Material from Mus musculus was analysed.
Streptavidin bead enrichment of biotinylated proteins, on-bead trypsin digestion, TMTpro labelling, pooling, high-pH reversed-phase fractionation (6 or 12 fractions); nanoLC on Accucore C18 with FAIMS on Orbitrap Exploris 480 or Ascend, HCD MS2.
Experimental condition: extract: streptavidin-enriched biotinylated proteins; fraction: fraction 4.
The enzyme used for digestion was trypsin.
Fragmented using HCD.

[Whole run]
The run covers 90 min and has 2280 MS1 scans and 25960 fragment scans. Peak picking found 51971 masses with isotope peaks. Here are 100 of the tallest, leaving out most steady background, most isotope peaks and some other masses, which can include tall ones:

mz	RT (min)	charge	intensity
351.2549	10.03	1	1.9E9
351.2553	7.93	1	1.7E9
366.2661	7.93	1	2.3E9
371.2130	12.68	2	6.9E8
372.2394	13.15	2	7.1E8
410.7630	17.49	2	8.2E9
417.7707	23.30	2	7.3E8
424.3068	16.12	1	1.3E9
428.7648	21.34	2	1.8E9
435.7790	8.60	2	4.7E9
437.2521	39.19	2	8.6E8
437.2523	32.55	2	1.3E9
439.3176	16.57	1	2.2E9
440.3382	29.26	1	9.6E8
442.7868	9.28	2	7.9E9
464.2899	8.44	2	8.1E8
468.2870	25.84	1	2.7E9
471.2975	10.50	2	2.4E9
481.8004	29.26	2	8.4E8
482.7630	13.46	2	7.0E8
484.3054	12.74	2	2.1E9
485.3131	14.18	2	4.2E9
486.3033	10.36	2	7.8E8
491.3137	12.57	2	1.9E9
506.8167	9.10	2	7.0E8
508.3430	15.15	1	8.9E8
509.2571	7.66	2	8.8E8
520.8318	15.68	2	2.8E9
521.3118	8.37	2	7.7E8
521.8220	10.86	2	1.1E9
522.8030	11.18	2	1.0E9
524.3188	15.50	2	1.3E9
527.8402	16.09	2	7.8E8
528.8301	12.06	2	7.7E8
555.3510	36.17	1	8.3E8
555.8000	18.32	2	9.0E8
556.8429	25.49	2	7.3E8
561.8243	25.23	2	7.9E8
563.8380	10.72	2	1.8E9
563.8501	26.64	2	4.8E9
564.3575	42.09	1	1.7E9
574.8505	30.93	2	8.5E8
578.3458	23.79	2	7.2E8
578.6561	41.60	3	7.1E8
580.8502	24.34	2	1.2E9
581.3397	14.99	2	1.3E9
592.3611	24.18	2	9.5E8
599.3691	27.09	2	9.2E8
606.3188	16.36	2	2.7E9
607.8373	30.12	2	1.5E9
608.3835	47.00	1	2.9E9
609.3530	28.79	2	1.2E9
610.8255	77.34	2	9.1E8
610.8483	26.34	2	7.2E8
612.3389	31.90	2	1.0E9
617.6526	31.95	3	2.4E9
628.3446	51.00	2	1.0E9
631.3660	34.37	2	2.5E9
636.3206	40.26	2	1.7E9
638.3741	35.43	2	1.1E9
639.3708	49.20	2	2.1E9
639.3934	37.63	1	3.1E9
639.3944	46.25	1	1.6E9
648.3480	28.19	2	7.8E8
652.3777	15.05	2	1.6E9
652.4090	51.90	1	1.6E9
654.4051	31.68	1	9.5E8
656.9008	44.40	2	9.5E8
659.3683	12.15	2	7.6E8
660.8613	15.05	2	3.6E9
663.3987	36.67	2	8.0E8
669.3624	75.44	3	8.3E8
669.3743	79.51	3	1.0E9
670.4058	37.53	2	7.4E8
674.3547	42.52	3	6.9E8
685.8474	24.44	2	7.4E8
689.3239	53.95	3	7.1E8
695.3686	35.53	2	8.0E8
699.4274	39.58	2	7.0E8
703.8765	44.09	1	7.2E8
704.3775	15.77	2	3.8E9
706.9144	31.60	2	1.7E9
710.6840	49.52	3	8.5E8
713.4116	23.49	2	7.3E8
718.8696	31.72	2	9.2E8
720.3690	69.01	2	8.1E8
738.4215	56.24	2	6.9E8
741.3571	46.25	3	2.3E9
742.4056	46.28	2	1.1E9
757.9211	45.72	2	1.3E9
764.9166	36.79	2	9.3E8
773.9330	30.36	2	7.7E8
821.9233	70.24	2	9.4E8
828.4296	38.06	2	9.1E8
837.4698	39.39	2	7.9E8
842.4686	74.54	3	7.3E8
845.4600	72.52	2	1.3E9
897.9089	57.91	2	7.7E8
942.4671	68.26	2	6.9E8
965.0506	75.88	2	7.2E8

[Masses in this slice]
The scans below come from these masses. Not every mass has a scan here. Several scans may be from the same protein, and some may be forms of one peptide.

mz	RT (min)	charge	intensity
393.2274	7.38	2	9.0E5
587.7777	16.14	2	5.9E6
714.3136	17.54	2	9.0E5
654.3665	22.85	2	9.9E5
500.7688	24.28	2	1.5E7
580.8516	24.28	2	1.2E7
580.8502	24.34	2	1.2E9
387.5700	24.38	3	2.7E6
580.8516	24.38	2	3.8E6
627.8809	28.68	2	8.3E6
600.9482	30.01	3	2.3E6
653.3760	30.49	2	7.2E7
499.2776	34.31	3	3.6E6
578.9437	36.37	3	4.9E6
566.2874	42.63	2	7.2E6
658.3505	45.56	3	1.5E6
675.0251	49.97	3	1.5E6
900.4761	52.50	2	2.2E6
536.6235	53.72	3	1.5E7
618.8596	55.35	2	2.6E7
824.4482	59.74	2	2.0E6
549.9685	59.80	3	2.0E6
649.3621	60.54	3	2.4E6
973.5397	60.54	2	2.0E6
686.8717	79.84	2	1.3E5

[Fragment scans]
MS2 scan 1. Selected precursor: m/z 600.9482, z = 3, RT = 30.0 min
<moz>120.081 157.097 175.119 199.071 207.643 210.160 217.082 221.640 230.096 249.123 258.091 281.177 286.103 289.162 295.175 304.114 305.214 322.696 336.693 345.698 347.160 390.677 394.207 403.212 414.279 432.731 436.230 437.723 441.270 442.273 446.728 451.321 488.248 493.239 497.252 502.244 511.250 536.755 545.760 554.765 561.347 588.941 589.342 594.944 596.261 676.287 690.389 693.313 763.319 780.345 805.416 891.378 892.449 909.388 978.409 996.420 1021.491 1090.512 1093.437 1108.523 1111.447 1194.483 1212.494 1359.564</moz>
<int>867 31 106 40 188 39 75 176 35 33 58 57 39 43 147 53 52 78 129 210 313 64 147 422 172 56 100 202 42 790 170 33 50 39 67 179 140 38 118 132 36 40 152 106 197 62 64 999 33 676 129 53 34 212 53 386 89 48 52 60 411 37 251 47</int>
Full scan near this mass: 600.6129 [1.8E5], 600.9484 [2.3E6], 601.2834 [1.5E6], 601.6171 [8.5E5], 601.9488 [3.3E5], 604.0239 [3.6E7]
Possible peptides:
1. [+304.2071]-HFTDSESPC[+57.0215]FNR 99%
From: E3 ubiquitin-protein ligase RNF14 (Rnf14, Q9JI90)
Fragment annotation:
120.081: imm F
175.119: y1
199.071: int TD-H2O
217.082: int TD
221.640: b1++
230.096: int PC[+57.0215]-CO
249.123: int FT
258.091: int PC[+57.0215]
286.103: int TDS-H2O
289.162: y2
295.175: b2++
304.114: int TDS
305.214: intact tag
336.693: b3-H2O++
345.698: b3++
347.160: y5++
390.677: y6++
394.207: b4-H2O++
403.212: b4++
414.279: a1
436.230: y3
437.723: b5-H2O++
442.273: b1
446.728: b5++
502.244: b6-H2O++
511.250: b6++
545.760: b7-H2O++
554.765: b7++
561.347: a2
589.342: b2
594.944: precursor-H2O+++
596.261: y4
676.287: y5-NH3
690.389: b3
693.313: y5
763.319: y6-NH3
780.345: y6
805.416: b4
891.378: y7-H2O
892.449: b5
909.388: y7
978.409: y8-H2O
996.420: y8
1021.491: b6
1090.512: b7-H2O
1093.437: y9-H2O
1108.523: b7
1111.447: y9
1194.483: y10-H2O
1212.494: y10
1359.564: y11

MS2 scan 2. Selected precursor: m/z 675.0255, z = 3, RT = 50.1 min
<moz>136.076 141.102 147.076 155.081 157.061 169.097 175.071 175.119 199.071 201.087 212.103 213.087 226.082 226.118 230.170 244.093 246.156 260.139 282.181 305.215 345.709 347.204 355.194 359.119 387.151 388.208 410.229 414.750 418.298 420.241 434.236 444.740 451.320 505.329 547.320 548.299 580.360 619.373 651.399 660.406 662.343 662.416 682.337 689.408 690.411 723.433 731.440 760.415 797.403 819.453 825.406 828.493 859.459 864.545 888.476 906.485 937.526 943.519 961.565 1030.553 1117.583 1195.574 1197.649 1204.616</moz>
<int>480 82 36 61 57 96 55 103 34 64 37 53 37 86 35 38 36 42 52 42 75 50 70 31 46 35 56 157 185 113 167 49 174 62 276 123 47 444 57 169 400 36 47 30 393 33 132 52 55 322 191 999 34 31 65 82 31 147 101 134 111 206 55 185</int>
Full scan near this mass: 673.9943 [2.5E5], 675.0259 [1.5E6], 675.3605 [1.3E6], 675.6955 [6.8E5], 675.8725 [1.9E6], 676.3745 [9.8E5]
Possible peptides:
1. [+304.2071]-LSNAESSSDPAILSTAR 99%
From: CST complex subunit STN1 (Stn1, Q8K2X3)
Fragment annotation:
141.102: int PA-CO
147.076: int SS-CO
157.061: int SS-H2O
169.097: int PA
175.071: int SS
175.119: y1
201.087: int AE
213.087: int DP
246.156: y2
282.181: int PAI
305.215: intact tag
347.204: y3
387.151: int SSDP
414.750: y8++
418.298: b1
434.236: y4
505.329: b2
547.320: y5
619.373: b3
660.406: y6
662.416: a4
690.411: b4
731.440: y7
819.453: b5
828.493: y8
888.476: b6-H2O
906.485: b6
943.519: y9
1030.553: y10
1117.583: y11
1195.574: b9
1204.616: y12

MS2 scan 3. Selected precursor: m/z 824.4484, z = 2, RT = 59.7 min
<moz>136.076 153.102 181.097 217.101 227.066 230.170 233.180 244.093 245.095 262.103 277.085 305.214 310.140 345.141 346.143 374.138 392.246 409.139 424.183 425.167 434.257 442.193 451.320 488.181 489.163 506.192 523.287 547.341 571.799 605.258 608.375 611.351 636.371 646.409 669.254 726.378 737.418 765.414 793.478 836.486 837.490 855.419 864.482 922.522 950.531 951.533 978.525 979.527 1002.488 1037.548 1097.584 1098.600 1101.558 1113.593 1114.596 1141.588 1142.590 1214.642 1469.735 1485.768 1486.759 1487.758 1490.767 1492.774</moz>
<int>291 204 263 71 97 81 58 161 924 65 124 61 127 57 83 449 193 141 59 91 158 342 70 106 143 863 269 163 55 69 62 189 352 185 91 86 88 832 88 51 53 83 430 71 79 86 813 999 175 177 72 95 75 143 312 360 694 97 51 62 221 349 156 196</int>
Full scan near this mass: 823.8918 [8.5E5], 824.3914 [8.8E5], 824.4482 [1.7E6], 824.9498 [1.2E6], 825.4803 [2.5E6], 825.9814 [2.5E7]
Possible peptides:
1. [+304.2071]-ELVFEDC[+57.0215]K[+304.2071] 90%
From: Isovaleryl-CoA dehydrogenase, mitochondrial (Ivd, Q9JHI5)
Fragment annotation:
305.214: intact tag
434.257: b1
451.320: y1
547.341: b2
611.351: y2
646.409: b3
726.378: y3
793.478: b4
855.419: y4
922.522: b5
1002.488: y5
1037.548: b6
1101.558: y6
1214.642: y7

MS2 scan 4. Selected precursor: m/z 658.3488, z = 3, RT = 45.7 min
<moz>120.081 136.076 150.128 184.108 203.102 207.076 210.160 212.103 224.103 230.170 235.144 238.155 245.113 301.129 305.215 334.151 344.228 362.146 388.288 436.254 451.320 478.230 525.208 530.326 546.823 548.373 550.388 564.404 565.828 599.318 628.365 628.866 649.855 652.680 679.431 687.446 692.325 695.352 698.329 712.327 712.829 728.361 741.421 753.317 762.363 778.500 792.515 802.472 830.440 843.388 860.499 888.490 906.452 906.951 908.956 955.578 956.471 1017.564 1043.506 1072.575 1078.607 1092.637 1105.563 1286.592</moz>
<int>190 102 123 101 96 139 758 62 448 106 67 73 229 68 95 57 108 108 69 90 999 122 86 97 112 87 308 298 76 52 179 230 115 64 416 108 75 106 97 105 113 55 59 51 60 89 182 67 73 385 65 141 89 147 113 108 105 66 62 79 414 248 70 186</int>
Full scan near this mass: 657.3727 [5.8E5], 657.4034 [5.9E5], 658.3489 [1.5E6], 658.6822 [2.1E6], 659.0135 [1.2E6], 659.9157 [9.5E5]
Possible peptides:
1. [+304.2071]-MYEDISQDHVK[+304.2071] 99%
From: Ubiquitin-like-conjugating enzyme ATG3 (Atg3, Q9CPX6)
Fragment annotation:
136.076: imm Y
305.215: intact tag
344.228: y3++
436.254: b1
451.320: y1
550.388: y2
565.828: y7++
599.318: b2
687.446: y3
712.327: b9++
712.829: b9++ iso1
728.361: b3
802.472: y4
843.388: b4
956.471: b5
1017.564: y6
1043.506: b6
1286.592: b8

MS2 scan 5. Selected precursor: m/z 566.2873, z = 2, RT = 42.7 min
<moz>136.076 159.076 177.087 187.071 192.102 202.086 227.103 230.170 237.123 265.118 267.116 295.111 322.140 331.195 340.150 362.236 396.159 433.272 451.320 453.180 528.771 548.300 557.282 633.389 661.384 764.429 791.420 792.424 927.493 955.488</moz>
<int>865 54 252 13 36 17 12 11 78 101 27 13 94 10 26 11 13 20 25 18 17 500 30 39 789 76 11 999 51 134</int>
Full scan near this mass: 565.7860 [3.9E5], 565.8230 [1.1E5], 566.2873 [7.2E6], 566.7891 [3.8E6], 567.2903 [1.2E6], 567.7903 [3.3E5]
Possible peptides:
1. [+304.2071]-GADIMYTG 99%
From: ADP/ATP translocase 1 (Slc25a4, P48962)
Fragment annotation:
136.076: imm Y
159.076: y2-H2O
177.087: y2
187.071: int AD
237.123: int YT-CO
265.118: int YT
267.116: int MY-CO
295.111: int MY
322.140: y3-H2O
340.150: y3
362.236: b1
396.159: int MYT
433.272: b2
453.180: y4-H2O
548.300: b3
557.282: precursor-H2O++
633.389: a4
661.384: b4
764.429: a5
792.424: b5
927.493: a6
955.488: b6

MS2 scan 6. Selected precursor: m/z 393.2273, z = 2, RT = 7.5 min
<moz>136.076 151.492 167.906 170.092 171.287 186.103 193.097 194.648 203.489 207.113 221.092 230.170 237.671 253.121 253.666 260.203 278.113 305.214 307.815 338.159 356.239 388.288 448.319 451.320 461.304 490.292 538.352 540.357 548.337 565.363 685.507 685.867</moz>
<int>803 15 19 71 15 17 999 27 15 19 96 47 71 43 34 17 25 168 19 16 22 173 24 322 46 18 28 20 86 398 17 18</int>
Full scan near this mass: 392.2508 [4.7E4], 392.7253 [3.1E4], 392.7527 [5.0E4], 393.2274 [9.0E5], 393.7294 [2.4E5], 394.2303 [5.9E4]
Possible peptides: no confident match

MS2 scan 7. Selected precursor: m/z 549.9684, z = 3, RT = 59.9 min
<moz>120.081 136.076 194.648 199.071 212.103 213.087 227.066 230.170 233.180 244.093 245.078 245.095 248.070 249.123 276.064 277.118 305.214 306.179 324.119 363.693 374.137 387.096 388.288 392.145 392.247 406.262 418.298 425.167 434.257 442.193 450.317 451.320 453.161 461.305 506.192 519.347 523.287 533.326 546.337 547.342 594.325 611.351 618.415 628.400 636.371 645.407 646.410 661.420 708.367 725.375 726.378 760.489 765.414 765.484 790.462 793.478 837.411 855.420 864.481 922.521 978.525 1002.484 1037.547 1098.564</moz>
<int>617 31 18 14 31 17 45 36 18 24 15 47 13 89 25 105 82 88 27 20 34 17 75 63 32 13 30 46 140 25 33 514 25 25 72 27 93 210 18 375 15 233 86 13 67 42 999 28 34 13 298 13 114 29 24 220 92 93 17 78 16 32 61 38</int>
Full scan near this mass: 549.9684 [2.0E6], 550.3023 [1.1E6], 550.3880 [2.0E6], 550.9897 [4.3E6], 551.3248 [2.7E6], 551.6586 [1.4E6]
Same neutral mass as scan 3, at another charge and at about the same time. Recurring here: scan 3's b4, b5, b6, y1, y2, y3, y4 and y5.
Possible peptides:
1. [+304.2071]-ELVFEDC[+57.0215]K[+304.2071] 99%
From: Isovaleryl-CoA dehydrogenase, mitochondrial (Ivd, Q9JHI5)
Fragment annotation:
120.081: imm F
227.066: int ED-H2O
245.078: int ED
248.070: int DC[+57.0215]-CO
249.123: int FE-CO
276.064: int DC[+57.0215]
277.118: int FE
305.214: intact tag
306.179: y2++
363.693: y3++
374.137: int FED-H2O
392.145: int FED
406.262: a1
434.257: b1
451.320: y1
519.347: a2
547.342: b2
594.325: y2-NH3
611.351: y2
618.415: a3
628.400: b3-H2O
646.410: b3
708.367: y3-H2O
726.378: y3
765.484: a4
793.478: b4
837.411: y4-H2O
855.420: y4
922.521: b5
1002.484: y5
1037.547: b6

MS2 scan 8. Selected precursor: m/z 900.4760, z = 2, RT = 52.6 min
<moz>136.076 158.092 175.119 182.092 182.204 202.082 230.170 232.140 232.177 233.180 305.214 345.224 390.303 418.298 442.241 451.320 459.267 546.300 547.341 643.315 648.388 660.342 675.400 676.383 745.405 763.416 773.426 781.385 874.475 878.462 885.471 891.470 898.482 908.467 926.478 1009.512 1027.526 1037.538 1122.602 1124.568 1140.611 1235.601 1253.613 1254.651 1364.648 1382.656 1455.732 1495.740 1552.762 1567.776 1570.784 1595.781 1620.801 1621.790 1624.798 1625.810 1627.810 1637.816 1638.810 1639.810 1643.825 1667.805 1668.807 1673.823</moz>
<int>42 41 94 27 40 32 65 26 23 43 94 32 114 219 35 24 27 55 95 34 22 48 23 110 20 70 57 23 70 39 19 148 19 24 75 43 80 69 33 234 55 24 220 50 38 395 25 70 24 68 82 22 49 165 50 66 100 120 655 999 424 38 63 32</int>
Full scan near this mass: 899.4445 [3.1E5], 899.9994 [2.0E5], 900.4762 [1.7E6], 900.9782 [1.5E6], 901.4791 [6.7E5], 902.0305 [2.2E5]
Possible peptides:
1. [+304.2071]-IEESYTLNSNLGR 99%
From: Leukocyte elastase inhibitor A (Serpinb1a, Q9D154)
Fragment annotation:
136.076: imm Y
158.092: y1-NH3
175.119: y1
202.082: int NS
232.140: y2
305.214: intact tag
345.224: y3
390.303: a1
418.298: b1
442.241: y4-NH3
459.267: y4
546.300: y5
547.341: b2
643.315: y6-NH3
648.388: a3
660.342: y6
676.383: b3
745.405: b4-H2O
763.416: b4
773.426: y7
874.475: y8
891.470: precursor-H2O++
898.482: a5
908.467: b5-H2O
926.478: b5
1009.512: b6-H2O
1027.526: b6
1037.538: y9
1122.602: b7-H2O
1124.568: y10
1140.611: b7
1235.601: y11-H2O
1253.613: y11
1254.651: b8
1364.648: y12-H2O
1382.656: y12
1455.732: b10

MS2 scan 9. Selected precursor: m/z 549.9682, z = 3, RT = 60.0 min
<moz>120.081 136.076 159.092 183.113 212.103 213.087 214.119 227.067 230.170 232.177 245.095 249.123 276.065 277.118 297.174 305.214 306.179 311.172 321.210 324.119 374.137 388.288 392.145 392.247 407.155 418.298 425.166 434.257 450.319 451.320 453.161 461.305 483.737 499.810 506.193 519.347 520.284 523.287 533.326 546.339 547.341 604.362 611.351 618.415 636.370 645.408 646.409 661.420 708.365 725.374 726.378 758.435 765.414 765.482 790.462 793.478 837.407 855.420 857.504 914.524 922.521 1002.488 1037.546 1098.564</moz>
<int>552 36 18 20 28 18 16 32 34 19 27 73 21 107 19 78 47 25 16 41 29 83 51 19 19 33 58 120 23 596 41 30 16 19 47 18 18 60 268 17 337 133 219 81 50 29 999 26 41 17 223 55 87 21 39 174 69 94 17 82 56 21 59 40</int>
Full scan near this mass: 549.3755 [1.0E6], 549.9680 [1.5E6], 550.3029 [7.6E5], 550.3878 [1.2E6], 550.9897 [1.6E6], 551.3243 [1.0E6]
Same neutral mass as scan 3, at another charge and at about the same time. Recurring here: that scan's b4, b5, b6, y1, y2, y3, y4 and y5.
Possible peptides:
1. [+304.2071]-ELVFEDC[+57.0215]K[+304.2071] 99%
From: Isovaleryl-CoA dehydrogenase, mitochondrial (Ivd, Q9JHI5)
Fragment annotation:
120.081: imm F
249.123: int FE-CO
276.065: int DC[+57.0215]
277.118: int FE
305.214: intact tag
306.179: y2++
374.137: int FED-H2O
392.145: int FED
434.257: b1
451.320: y1
519.347: a2
547.341: b2
611.351: y2
618.415: a3
646.409: b3
708.365: y3-H2O
726.378: y3
765.482: a4
793.478: b4
837.407: y4-H2O
855.420: y4
922.521: b5
1002.488: y5
1037.546: b6

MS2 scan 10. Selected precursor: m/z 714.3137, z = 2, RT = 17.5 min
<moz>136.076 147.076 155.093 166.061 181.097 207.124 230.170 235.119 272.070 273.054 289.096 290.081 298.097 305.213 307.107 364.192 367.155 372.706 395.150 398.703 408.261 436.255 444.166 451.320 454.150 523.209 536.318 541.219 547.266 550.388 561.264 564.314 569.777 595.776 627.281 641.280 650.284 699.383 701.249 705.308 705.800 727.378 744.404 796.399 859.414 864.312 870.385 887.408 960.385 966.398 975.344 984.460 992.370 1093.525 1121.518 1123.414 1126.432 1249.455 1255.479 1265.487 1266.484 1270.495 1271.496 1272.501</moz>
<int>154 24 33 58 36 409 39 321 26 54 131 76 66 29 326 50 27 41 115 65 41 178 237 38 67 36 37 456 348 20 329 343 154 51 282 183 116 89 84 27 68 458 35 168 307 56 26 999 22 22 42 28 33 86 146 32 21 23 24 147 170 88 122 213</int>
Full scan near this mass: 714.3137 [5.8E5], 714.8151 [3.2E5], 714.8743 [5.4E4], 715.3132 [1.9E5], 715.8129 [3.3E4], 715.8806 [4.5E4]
Possible peptides:
1. [+304.2071]-MQYC[+57.0215]PHC[+57.0215]Q 99%
From: Glypican-5 (Gpc5, Q8CAL5)
Fragment annotation:
136.076: imm Y
147.076: y1
207.124: int PH-CO
235.119: int PH
289.096: y2-H2O
290.081: y2-NH3
298.097: int HC[+57.0215]
305.213: intact tag
307.107: y2
395.150: int C[+57.0215]PH
408.261: a1
436.255: b1
444.166: y3
523.209: y4-H2O
536.318: a2
541.219: y4
561.264: b6++
564.314: b2
641.280: b7++
699.383: a3
701.249: y5
705.308: precursor-H2O++
705.800: precursor-NH3++
727.378: b3
859.414: a4
864.312: y6
870.385: b4-NH3
887.408: b4
975.344: y7-NH3
984.460: b5
992.370: y7
1093.525: a6
1121.518: b6

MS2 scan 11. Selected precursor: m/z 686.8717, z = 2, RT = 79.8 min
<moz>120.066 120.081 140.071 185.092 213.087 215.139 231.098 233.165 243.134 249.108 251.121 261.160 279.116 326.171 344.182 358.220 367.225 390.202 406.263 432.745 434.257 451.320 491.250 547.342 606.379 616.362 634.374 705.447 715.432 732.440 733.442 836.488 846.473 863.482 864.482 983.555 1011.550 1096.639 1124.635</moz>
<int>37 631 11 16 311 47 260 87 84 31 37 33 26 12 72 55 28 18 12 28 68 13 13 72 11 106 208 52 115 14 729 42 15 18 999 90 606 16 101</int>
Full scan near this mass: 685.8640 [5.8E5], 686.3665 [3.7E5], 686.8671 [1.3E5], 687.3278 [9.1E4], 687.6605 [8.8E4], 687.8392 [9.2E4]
Possible peptides:
1. [+304.2071]-ELSVMFIET 99%
From: Ras-related protein Rab-6B (Rab6b, P61294)
Fragment annotation:
120.066: y1
120.081: imm F
215.139: int IE-CO
231.098: y2-H2O
233.165: int FI-CO
243.134: int IE
249.108: y2
251.121: int MF-CO
261.160: int FI
279.116: int MF
344.182: y3-H2O
390.202: int FIE
406.263: a1
434.257: b1
491.250: y4-H2O
547.342: b2
606.379: a3
616.362: b3-H2O
634.374: b3
705.447: a4
715.432: b4-H2O
733.442: b4
836.488: a5
846.473: b5-H2O
864.482: b5
983.555: a6
1011.550: b6
1096.639: a7
1124.635: b7

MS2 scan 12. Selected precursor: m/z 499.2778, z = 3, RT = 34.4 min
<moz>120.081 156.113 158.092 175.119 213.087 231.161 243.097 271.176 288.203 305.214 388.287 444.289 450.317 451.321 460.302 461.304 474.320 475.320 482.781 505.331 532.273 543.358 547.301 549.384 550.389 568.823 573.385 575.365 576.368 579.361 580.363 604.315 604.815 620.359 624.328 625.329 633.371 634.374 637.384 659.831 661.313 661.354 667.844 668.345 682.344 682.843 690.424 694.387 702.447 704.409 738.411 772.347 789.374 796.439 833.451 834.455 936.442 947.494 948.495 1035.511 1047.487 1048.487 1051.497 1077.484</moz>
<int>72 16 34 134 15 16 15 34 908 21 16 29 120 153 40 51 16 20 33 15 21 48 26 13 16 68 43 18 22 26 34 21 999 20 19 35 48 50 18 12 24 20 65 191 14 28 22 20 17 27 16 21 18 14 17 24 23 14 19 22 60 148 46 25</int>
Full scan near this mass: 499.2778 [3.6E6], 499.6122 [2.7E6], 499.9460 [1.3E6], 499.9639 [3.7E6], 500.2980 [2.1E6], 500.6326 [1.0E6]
Possible peptides:
1. [+304.2071]-RVFQEEDLR 99%
From: Exportin-4 (Xpo4, Q9ESJ0)
Fragment annotation:
120.081: imm F
158.092: y1-NH3
175.119: y1
231.161: b1++
271.176: y2-NH3
288.203: y2
305.214: intact tag
482.781: b5++
532.273: y4
543.358: b2-NH3
547.301: b6++
604.815: b7++
661.313: y5
661.354: b8++
690.424: b3-NH3
772.347: y6-NH3
789.374: y6
936.442: y7
1035.511: y8

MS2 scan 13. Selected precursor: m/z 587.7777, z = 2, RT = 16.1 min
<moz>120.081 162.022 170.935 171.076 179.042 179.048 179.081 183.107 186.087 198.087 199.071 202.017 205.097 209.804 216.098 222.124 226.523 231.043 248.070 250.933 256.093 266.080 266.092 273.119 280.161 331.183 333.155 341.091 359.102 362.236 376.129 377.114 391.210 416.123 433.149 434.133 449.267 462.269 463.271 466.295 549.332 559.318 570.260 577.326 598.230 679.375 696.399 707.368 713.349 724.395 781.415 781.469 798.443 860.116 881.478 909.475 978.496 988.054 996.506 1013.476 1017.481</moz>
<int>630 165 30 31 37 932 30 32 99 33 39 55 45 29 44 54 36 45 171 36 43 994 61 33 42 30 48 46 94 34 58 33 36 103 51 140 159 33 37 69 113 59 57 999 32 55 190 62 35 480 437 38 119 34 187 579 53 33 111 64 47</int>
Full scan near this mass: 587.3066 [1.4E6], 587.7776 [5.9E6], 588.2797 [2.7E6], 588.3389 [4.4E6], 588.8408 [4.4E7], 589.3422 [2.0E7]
Possible peptides:
1. [+304.2071]-GSQFGQSC[+57.0215] 99%
From: Bifunctional glutamate/proline--tRNA ligase (Eprs1, Q8CGC7)
Fragment annotation:
120.081: imm F
179.048: y1
186.087: int GQ
198.087: int SQ-H2O
205.097: int FG
216.098: int SQ
248.070: y2-H2O
266.080: y2
273.119: int GQS
333.155: int QFG
362.236: b1
376.129: y3-H2O
377.114: y3-NH3
433.149: y4-H2O
434.133: y4-NH3
449.267: b2
549.332: a3
559.318: b3-H2O
577.326: b3
598.230: y5
696.399: a4
707.368: b4-NH3
724.395: b4
781.415: b5
881.478: a6
909.475: b6
978.496: b7-H2O
996.506: b7

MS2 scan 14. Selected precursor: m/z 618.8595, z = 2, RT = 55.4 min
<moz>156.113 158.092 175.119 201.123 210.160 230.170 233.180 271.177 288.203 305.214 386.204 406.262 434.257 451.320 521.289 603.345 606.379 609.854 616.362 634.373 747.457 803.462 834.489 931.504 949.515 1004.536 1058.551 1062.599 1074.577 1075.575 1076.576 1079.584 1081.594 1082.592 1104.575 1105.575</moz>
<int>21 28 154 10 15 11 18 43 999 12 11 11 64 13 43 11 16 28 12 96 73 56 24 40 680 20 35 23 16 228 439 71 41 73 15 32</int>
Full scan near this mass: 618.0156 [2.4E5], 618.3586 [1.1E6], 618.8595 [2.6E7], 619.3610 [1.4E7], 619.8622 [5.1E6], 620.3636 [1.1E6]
Possible peptides:
1. [+304.2071]-ESILSDIR 99%
From: Mitogen-activated protein kinase kinase kinase 5 (Map3k5, O35099)
Fragment annotation:
158.092: y1-NH3
175.119: y1
201.123: int SI
271.177: y2-NH3
288.203: y2
305.214: intact tag
386.204: y3-NH3
406.262: a1
434.257: b1
521.289: b2
603.345: y5
606.379: a3
609.854: precursor-H2O++
616.362: b3-H2O
634.373: b3
747.457: b4
803.462: y7
834.489: b5
931.504: b6-H2O
949.515: b6
1062.599: b7

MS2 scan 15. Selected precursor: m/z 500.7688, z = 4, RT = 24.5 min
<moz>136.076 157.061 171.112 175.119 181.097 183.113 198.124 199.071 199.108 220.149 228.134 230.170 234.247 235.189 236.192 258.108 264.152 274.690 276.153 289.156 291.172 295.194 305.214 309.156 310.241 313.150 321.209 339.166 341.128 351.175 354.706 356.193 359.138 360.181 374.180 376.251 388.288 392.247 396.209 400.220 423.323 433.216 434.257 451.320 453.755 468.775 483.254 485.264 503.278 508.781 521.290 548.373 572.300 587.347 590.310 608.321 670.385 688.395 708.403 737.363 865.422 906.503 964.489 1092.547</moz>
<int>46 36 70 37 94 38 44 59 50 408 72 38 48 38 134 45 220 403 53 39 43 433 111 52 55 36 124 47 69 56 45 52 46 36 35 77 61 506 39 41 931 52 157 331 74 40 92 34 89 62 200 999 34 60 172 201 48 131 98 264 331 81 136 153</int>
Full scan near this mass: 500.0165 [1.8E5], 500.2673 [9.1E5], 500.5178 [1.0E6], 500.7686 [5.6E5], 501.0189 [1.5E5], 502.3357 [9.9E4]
Possible peptides:
1. [+304.2071]-ESSEQVQPTC[+57.0215]PK[+304.2071] via the M+2 peak 99%
From: Tetraspanin-2 (Tspan2, Q922J6)
Fragment annotation:
171.112: int PT-CO
181.097: int PT-H2O
199.108: int PT
228.134: int QV
258.108: int EQ
274.690: y2++
305.214: intact tag
341.128: int PTC[+57.0215]-H2O
354.706: y3++
356.193: int QVQ
359.138: int PTC[+57.0215]
434.257: b1
451.320: y1
453.755: y5++
503.278: b2-H2O
508.781: y6-H2O++
521.290: b2
548.373: y2
590.310: b3-H2O
608.321: b3
708.403: y3
737.363: b4
865.422: b5
906.503: y5
964.489: b6
1092.547: b7

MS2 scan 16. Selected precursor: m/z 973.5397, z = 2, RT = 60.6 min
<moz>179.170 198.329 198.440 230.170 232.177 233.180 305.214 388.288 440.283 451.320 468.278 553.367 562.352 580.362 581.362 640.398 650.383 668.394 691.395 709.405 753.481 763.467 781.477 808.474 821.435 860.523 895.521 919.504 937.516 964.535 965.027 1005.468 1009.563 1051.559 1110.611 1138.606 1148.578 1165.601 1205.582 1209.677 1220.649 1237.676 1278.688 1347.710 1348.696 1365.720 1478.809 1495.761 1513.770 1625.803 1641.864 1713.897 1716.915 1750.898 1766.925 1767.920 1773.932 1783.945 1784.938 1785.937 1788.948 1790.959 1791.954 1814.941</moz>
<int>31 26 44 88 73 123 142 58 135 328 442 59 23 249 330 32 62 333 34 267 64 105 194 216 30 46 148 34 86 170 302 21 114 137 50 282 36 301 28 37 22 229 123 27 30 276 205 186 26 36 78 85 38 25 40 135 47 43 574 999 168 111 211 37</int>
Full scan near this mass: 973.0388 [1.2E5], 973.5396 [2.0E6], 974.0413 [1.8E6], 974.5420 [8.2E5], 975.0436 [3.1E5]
Possible peptides:
1. [+304.2071]-YLSINNEVEEK[+304.2071] 99%
From: Mitogen-activated protein kinase kinase kinase 5 (Map3k5, O35099)
Fragment annotation:
305.214: intact tag
440.283: a1
451.320: y1
468.278: b1
553.367: a2
562.352: y2-H2O
580.362: y2
581.362: b2
640.398: a3
650.383: b3-H2O
668.394: b3
691.395: y3-H2O
709.405: y3
753.481: a4
763.467: b4-H2O
781.477: b4
808.474: y4
895.521: b5
919.504: y5-H2O
937.516: y5
964.535: precursor-H2O++
965.027: precursor-NH3++
1009.563: b6
1051.559: y6
1110.611: a7
1138.606: b7
1148.578: y7-NH3
1165.601: y7
1209.677: a8
1220.649: b8-NH3
1237.676: b8
1278.688: y8
1347.710: y9-H2O
1348.696: b9-H2O
1365.720: y9
1478.809: y10
1495.761: b10

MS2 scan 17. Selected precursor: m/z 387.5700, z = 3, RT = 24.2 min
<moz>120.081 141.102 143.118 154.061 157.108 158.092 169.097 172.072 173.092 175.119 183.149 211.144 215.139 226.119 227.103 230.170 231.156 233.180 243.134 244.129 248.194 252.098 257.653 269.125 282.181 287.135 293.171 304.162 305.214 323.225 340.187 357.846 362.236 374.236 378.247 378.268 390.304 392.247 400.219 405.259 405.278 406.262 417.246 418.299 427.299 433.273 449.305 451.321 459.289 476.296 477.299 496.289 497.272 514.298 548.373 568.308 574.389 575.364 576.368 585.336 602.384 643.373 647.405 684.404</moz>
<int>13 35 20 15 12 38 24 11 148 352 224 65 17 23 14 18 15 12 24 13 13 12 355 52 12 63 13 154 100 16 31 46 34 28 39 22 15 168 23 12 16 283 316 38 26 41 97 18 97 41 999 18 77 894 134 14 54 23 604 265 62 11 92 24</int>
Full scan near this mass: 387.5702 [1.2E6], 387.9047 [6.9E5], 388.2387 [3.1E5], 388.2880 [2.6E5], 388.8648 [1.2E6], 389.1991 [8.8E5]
Possible peptides:
1. [+304.2071]-TAVAPIER 99%
From: ADP/ATP translocase 1 (Slc25a4, P48962) (or a close relative)
Fragment annotation:
141.102: int AP-CO
157.108: y1-H2O
158.092: y1-NH3
169.097: int AP
175.119: y1
183.149: int PI-CO
211.144: int PI
215.139: int IE-CO
243.134: int IE
257.653: y4++
282.181: int API
287.135: y2-NH3
293.171: y5++
304.162: y2
305.214: intact tag
340.187: int PIE
378.268: a1
400.219: y3-NH3
406.262: b1
417.246: y3
449.305: a2
459.289: b2-H2O
477.299: b2
496.289: y4-H2O
497.272: y4-NH3
514.298: y4
548.373: a3
568.308: y5-NH3
576.368: b3
585.336: y5
647.405: b4
684.404: y6

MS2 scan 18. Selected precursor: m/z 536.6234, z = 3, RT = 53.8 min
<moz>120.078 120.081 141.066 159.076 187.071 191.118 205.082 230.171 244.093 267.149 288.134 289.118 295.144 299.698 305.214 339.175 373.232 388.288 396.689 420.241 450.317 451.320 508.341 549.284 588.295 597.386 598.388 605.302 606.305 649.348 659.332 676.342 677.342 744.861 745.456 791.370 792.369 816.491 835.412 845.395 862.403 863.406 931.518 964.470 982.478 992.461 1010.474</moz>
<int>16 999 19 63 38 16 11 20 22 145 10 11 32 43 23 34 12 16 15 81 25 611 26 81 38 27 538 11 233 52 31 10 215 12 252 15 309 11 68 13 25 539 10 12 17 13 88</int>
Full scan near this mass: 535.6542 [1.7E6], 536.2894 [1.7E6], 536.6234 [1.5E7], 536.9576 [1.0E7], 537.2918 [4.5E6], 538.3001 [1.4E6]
Possible peptides:
1. [+304.2071]-DEGAN[+0.9840]AFFK[+304.2071] 99%
From: ADP/ATP translocase 1 (Slc25a4, P48962)
Fragment annotation:
120.081: imm F
159.076: int EG-CO
187.071: int EG
244.093: int GAN[+0.9840]
267.149: int FF-CO
295.144: int FF
299.698: y2++
305.214: intact tag
373.232: y3++
420.241: b1
451.320: y1
549.284: b2
588.295: b3-H2O
598.388: y2
606.305: b3
649.348: a4
659.332: b4-H2O
677.342: b4
745.456: y3
792.369: b5
816.491: y4
835.412: a6
845.395: b6-H2O
863.406: b6
931.518: y5
982.478: a7
992.461: b7-H2O
1010.474: b7

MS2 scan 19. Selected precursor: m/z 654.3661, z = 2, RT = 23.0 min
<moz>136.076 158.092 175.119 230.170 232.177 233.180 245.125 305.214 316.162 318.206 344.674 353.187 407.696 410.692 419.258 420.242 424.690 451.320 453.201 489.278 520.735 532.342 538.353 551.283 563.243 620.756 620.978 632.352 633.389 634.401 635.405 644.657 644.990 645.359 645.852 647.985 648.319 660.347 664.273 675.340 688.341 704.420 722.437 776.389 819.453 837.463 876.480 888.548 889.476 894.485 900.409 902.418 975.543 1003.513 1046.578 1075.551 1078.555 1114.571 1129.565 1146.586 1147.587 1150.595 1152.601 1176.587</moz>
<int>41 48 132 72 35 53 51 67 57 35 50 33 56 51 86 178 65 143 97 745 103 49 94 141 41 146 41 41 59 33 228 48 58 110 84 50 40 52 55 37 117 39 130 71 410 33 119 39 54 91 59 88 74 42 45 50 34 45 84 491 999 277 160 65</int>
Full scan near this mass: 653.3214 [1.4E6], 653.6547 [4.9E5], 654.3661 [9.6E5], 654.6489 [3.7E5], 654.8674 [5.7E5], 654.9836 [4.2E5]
Possible peptides:
1. [+304.2071]-NLTAN[+0.9840]GVASR 99%
From: Exportin-4 (Xpo4, Q9ESJ0)
Fragment annotation:
158.092: y1-NH3
175.119: y1
245.125: y2-NH3
305.214: intact tag
316.162: y3-NH3
419.258: b1
489.278: y5
532.342: b2
633.389: b3
645.359: precursor-H2O++
645.852: precursor-NH3++
675.340: y7
704.420: b4
776.389: y8
819.453: b5
876.480: b6
889.476: y9
975.543: b7
1046.578: b8

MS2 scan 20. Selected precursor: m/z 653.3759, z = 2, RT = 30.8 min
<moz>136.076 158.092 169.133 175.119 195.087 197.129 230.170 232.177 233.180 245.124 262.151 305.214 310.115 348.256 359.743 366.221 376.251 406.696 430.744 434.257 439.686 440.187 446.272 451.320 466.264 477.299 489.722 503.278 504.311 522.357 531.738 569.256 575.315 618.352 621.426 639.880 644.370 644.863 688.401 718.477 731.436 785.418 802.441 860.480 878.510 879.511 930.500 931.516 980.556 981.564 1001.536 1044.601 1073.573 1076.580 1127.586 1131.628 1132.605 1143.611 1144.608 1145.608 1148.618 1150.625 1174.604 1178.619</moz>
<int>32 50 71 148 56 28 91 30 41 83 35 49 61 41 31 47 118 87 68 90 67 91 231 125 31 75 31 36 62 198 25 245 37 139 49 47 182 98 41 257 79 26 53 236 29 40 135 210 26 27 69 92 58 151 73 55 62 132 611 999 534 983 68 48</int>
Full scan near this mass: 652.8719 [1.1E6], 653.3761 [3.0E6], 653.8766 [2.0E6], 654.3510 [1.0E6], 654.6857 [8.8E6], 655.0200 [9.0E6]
Possible peptides:
1. [+304.2071]-AQNLEAISR 99%
From: Cyclin-Y-like protein 1 (Ccnyl1, D3YUJ3)
Fragment annotation:
158.092: y1-NH3
175.119: y1
245.124: y2-NH3
262.151: y2
305.214: intact tag
348.256: a1
376.251: b1
446.272: y4
504.311: b2
575.315: y5
618.352: b3
644.370: precursor-H2O++
644.863: precursor-NH3++
688.401: y6
731.436: b4
785.418: y7-NH3
802.441: y7
860.480: b5
930.500: y8
931.516: b6
1044.601: b7
1131.628: b8

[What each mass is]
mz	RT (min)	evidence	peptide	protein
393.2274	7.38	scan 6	unlabelled	-
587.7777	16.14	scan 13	[+304.2071]-GSQFGQSC[+57.0215]	Eprs1
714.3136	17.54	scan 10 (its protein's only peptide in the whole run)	[+304.2071]-MQYC[+57.0215]PHC[+57.0215]Q	Gpc5 (rests on one peptide)
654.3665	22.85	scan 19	[+304.2071]-NLTAN[+0.9840]GVASR	Xpo4
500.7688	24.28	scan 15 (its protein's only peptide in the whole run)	[+304.2071]-ESSEQVQPTC[+57.0215]PK[+304.2071] via the M+2 peak	Tspan2 (rests on one peptide)
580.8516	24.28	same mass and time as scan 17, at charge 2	[+304.2071]-TAVAPIER	Slc25a4 (or a close relative)
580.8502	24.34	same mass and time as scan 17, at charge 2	[+304.2071]-TAVAPIER	Slc25a4 (or a close relative)
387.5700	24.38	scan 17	[+304.2071]-TAVAPIER	Slc25a4 (or a close relative)
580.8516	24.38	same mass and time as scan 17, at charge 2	[+304.2071]-TAVAPIER	Slc25a4 (or a close relative)
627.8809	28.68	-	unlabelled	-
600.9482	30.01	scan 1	[+304.2071]-HFTDSESPC[+57.0215]FNR	Rnf14
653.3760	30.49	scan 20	[+304.2071]-AQNLEAISR	Ccnyl1
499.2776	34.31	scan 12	[+304.2071]-RVFQEEDLR	Xpo4
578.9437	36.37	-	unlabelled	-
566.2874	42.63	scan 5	[+304.2071]-GADIMYTG	Slc25a4
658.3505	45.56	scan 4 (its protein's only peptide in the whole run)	[+304.2071]-MYEDISQDHVK[+304.2071]	Atg3 (rests on one peptide)
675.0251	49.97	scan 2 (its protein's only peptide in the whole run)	[+304.2071]-LSNAESSSDPAILSTAR	Stn1 (rests on one peptide)
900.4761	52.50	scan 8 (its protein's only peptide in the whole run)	[+304.2071]-IEESYTLNSNLGR	Serpinb1a (rests on one peptide)
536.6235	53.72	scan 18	[+304.2071]-DEGAN[+0.9840]AFFK[+304.2071]	Slc25a4
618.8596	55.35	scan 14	[+304.2071]-ESILSDIR	Map3k5
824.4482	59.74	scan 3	[+304.2071]-ELVFEDC[+57.0215]K[+304.2071]	Ivd
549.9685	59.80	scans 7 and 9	[+304.2071]-ELVFEDC[+57.0215]K[+304.2071]	Ivd
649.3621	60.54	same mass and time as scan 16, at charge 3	[+304.2071]-YLSINNEVEEK[+304.2071]	Map3k5
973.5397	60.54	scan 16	[+304.2071]-YLSINNEVEEK[+304.2071]	Map3k5
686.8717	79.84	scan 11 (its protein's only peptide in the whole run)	[+304.2071]-ELSVMFIET	Rab6b (rests on one peptide)

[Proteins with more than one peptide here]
- Scans 5, 17 and 18: 3 peptides of ADP/ATP translocase 1 (Slc25a4, P48962). These scans cover residues 24-31, 246-253 and 264-272 of its 298 residues. 1 of the peptides could also come from a close relative.
- Scans 12 and 19: 2 peptides of Exportin-4 (Xpo4, Q9ESJ0). These scans cover residues 188-196 and 449-458 of its 1151 residues.
- Scans 14 and 16: 2 peptides of Mitogen-activated protein kinase kinase kinase 5 (Map3k5, O35099). These scans cover residues 281-288 and 581-591 of its 1380 residues.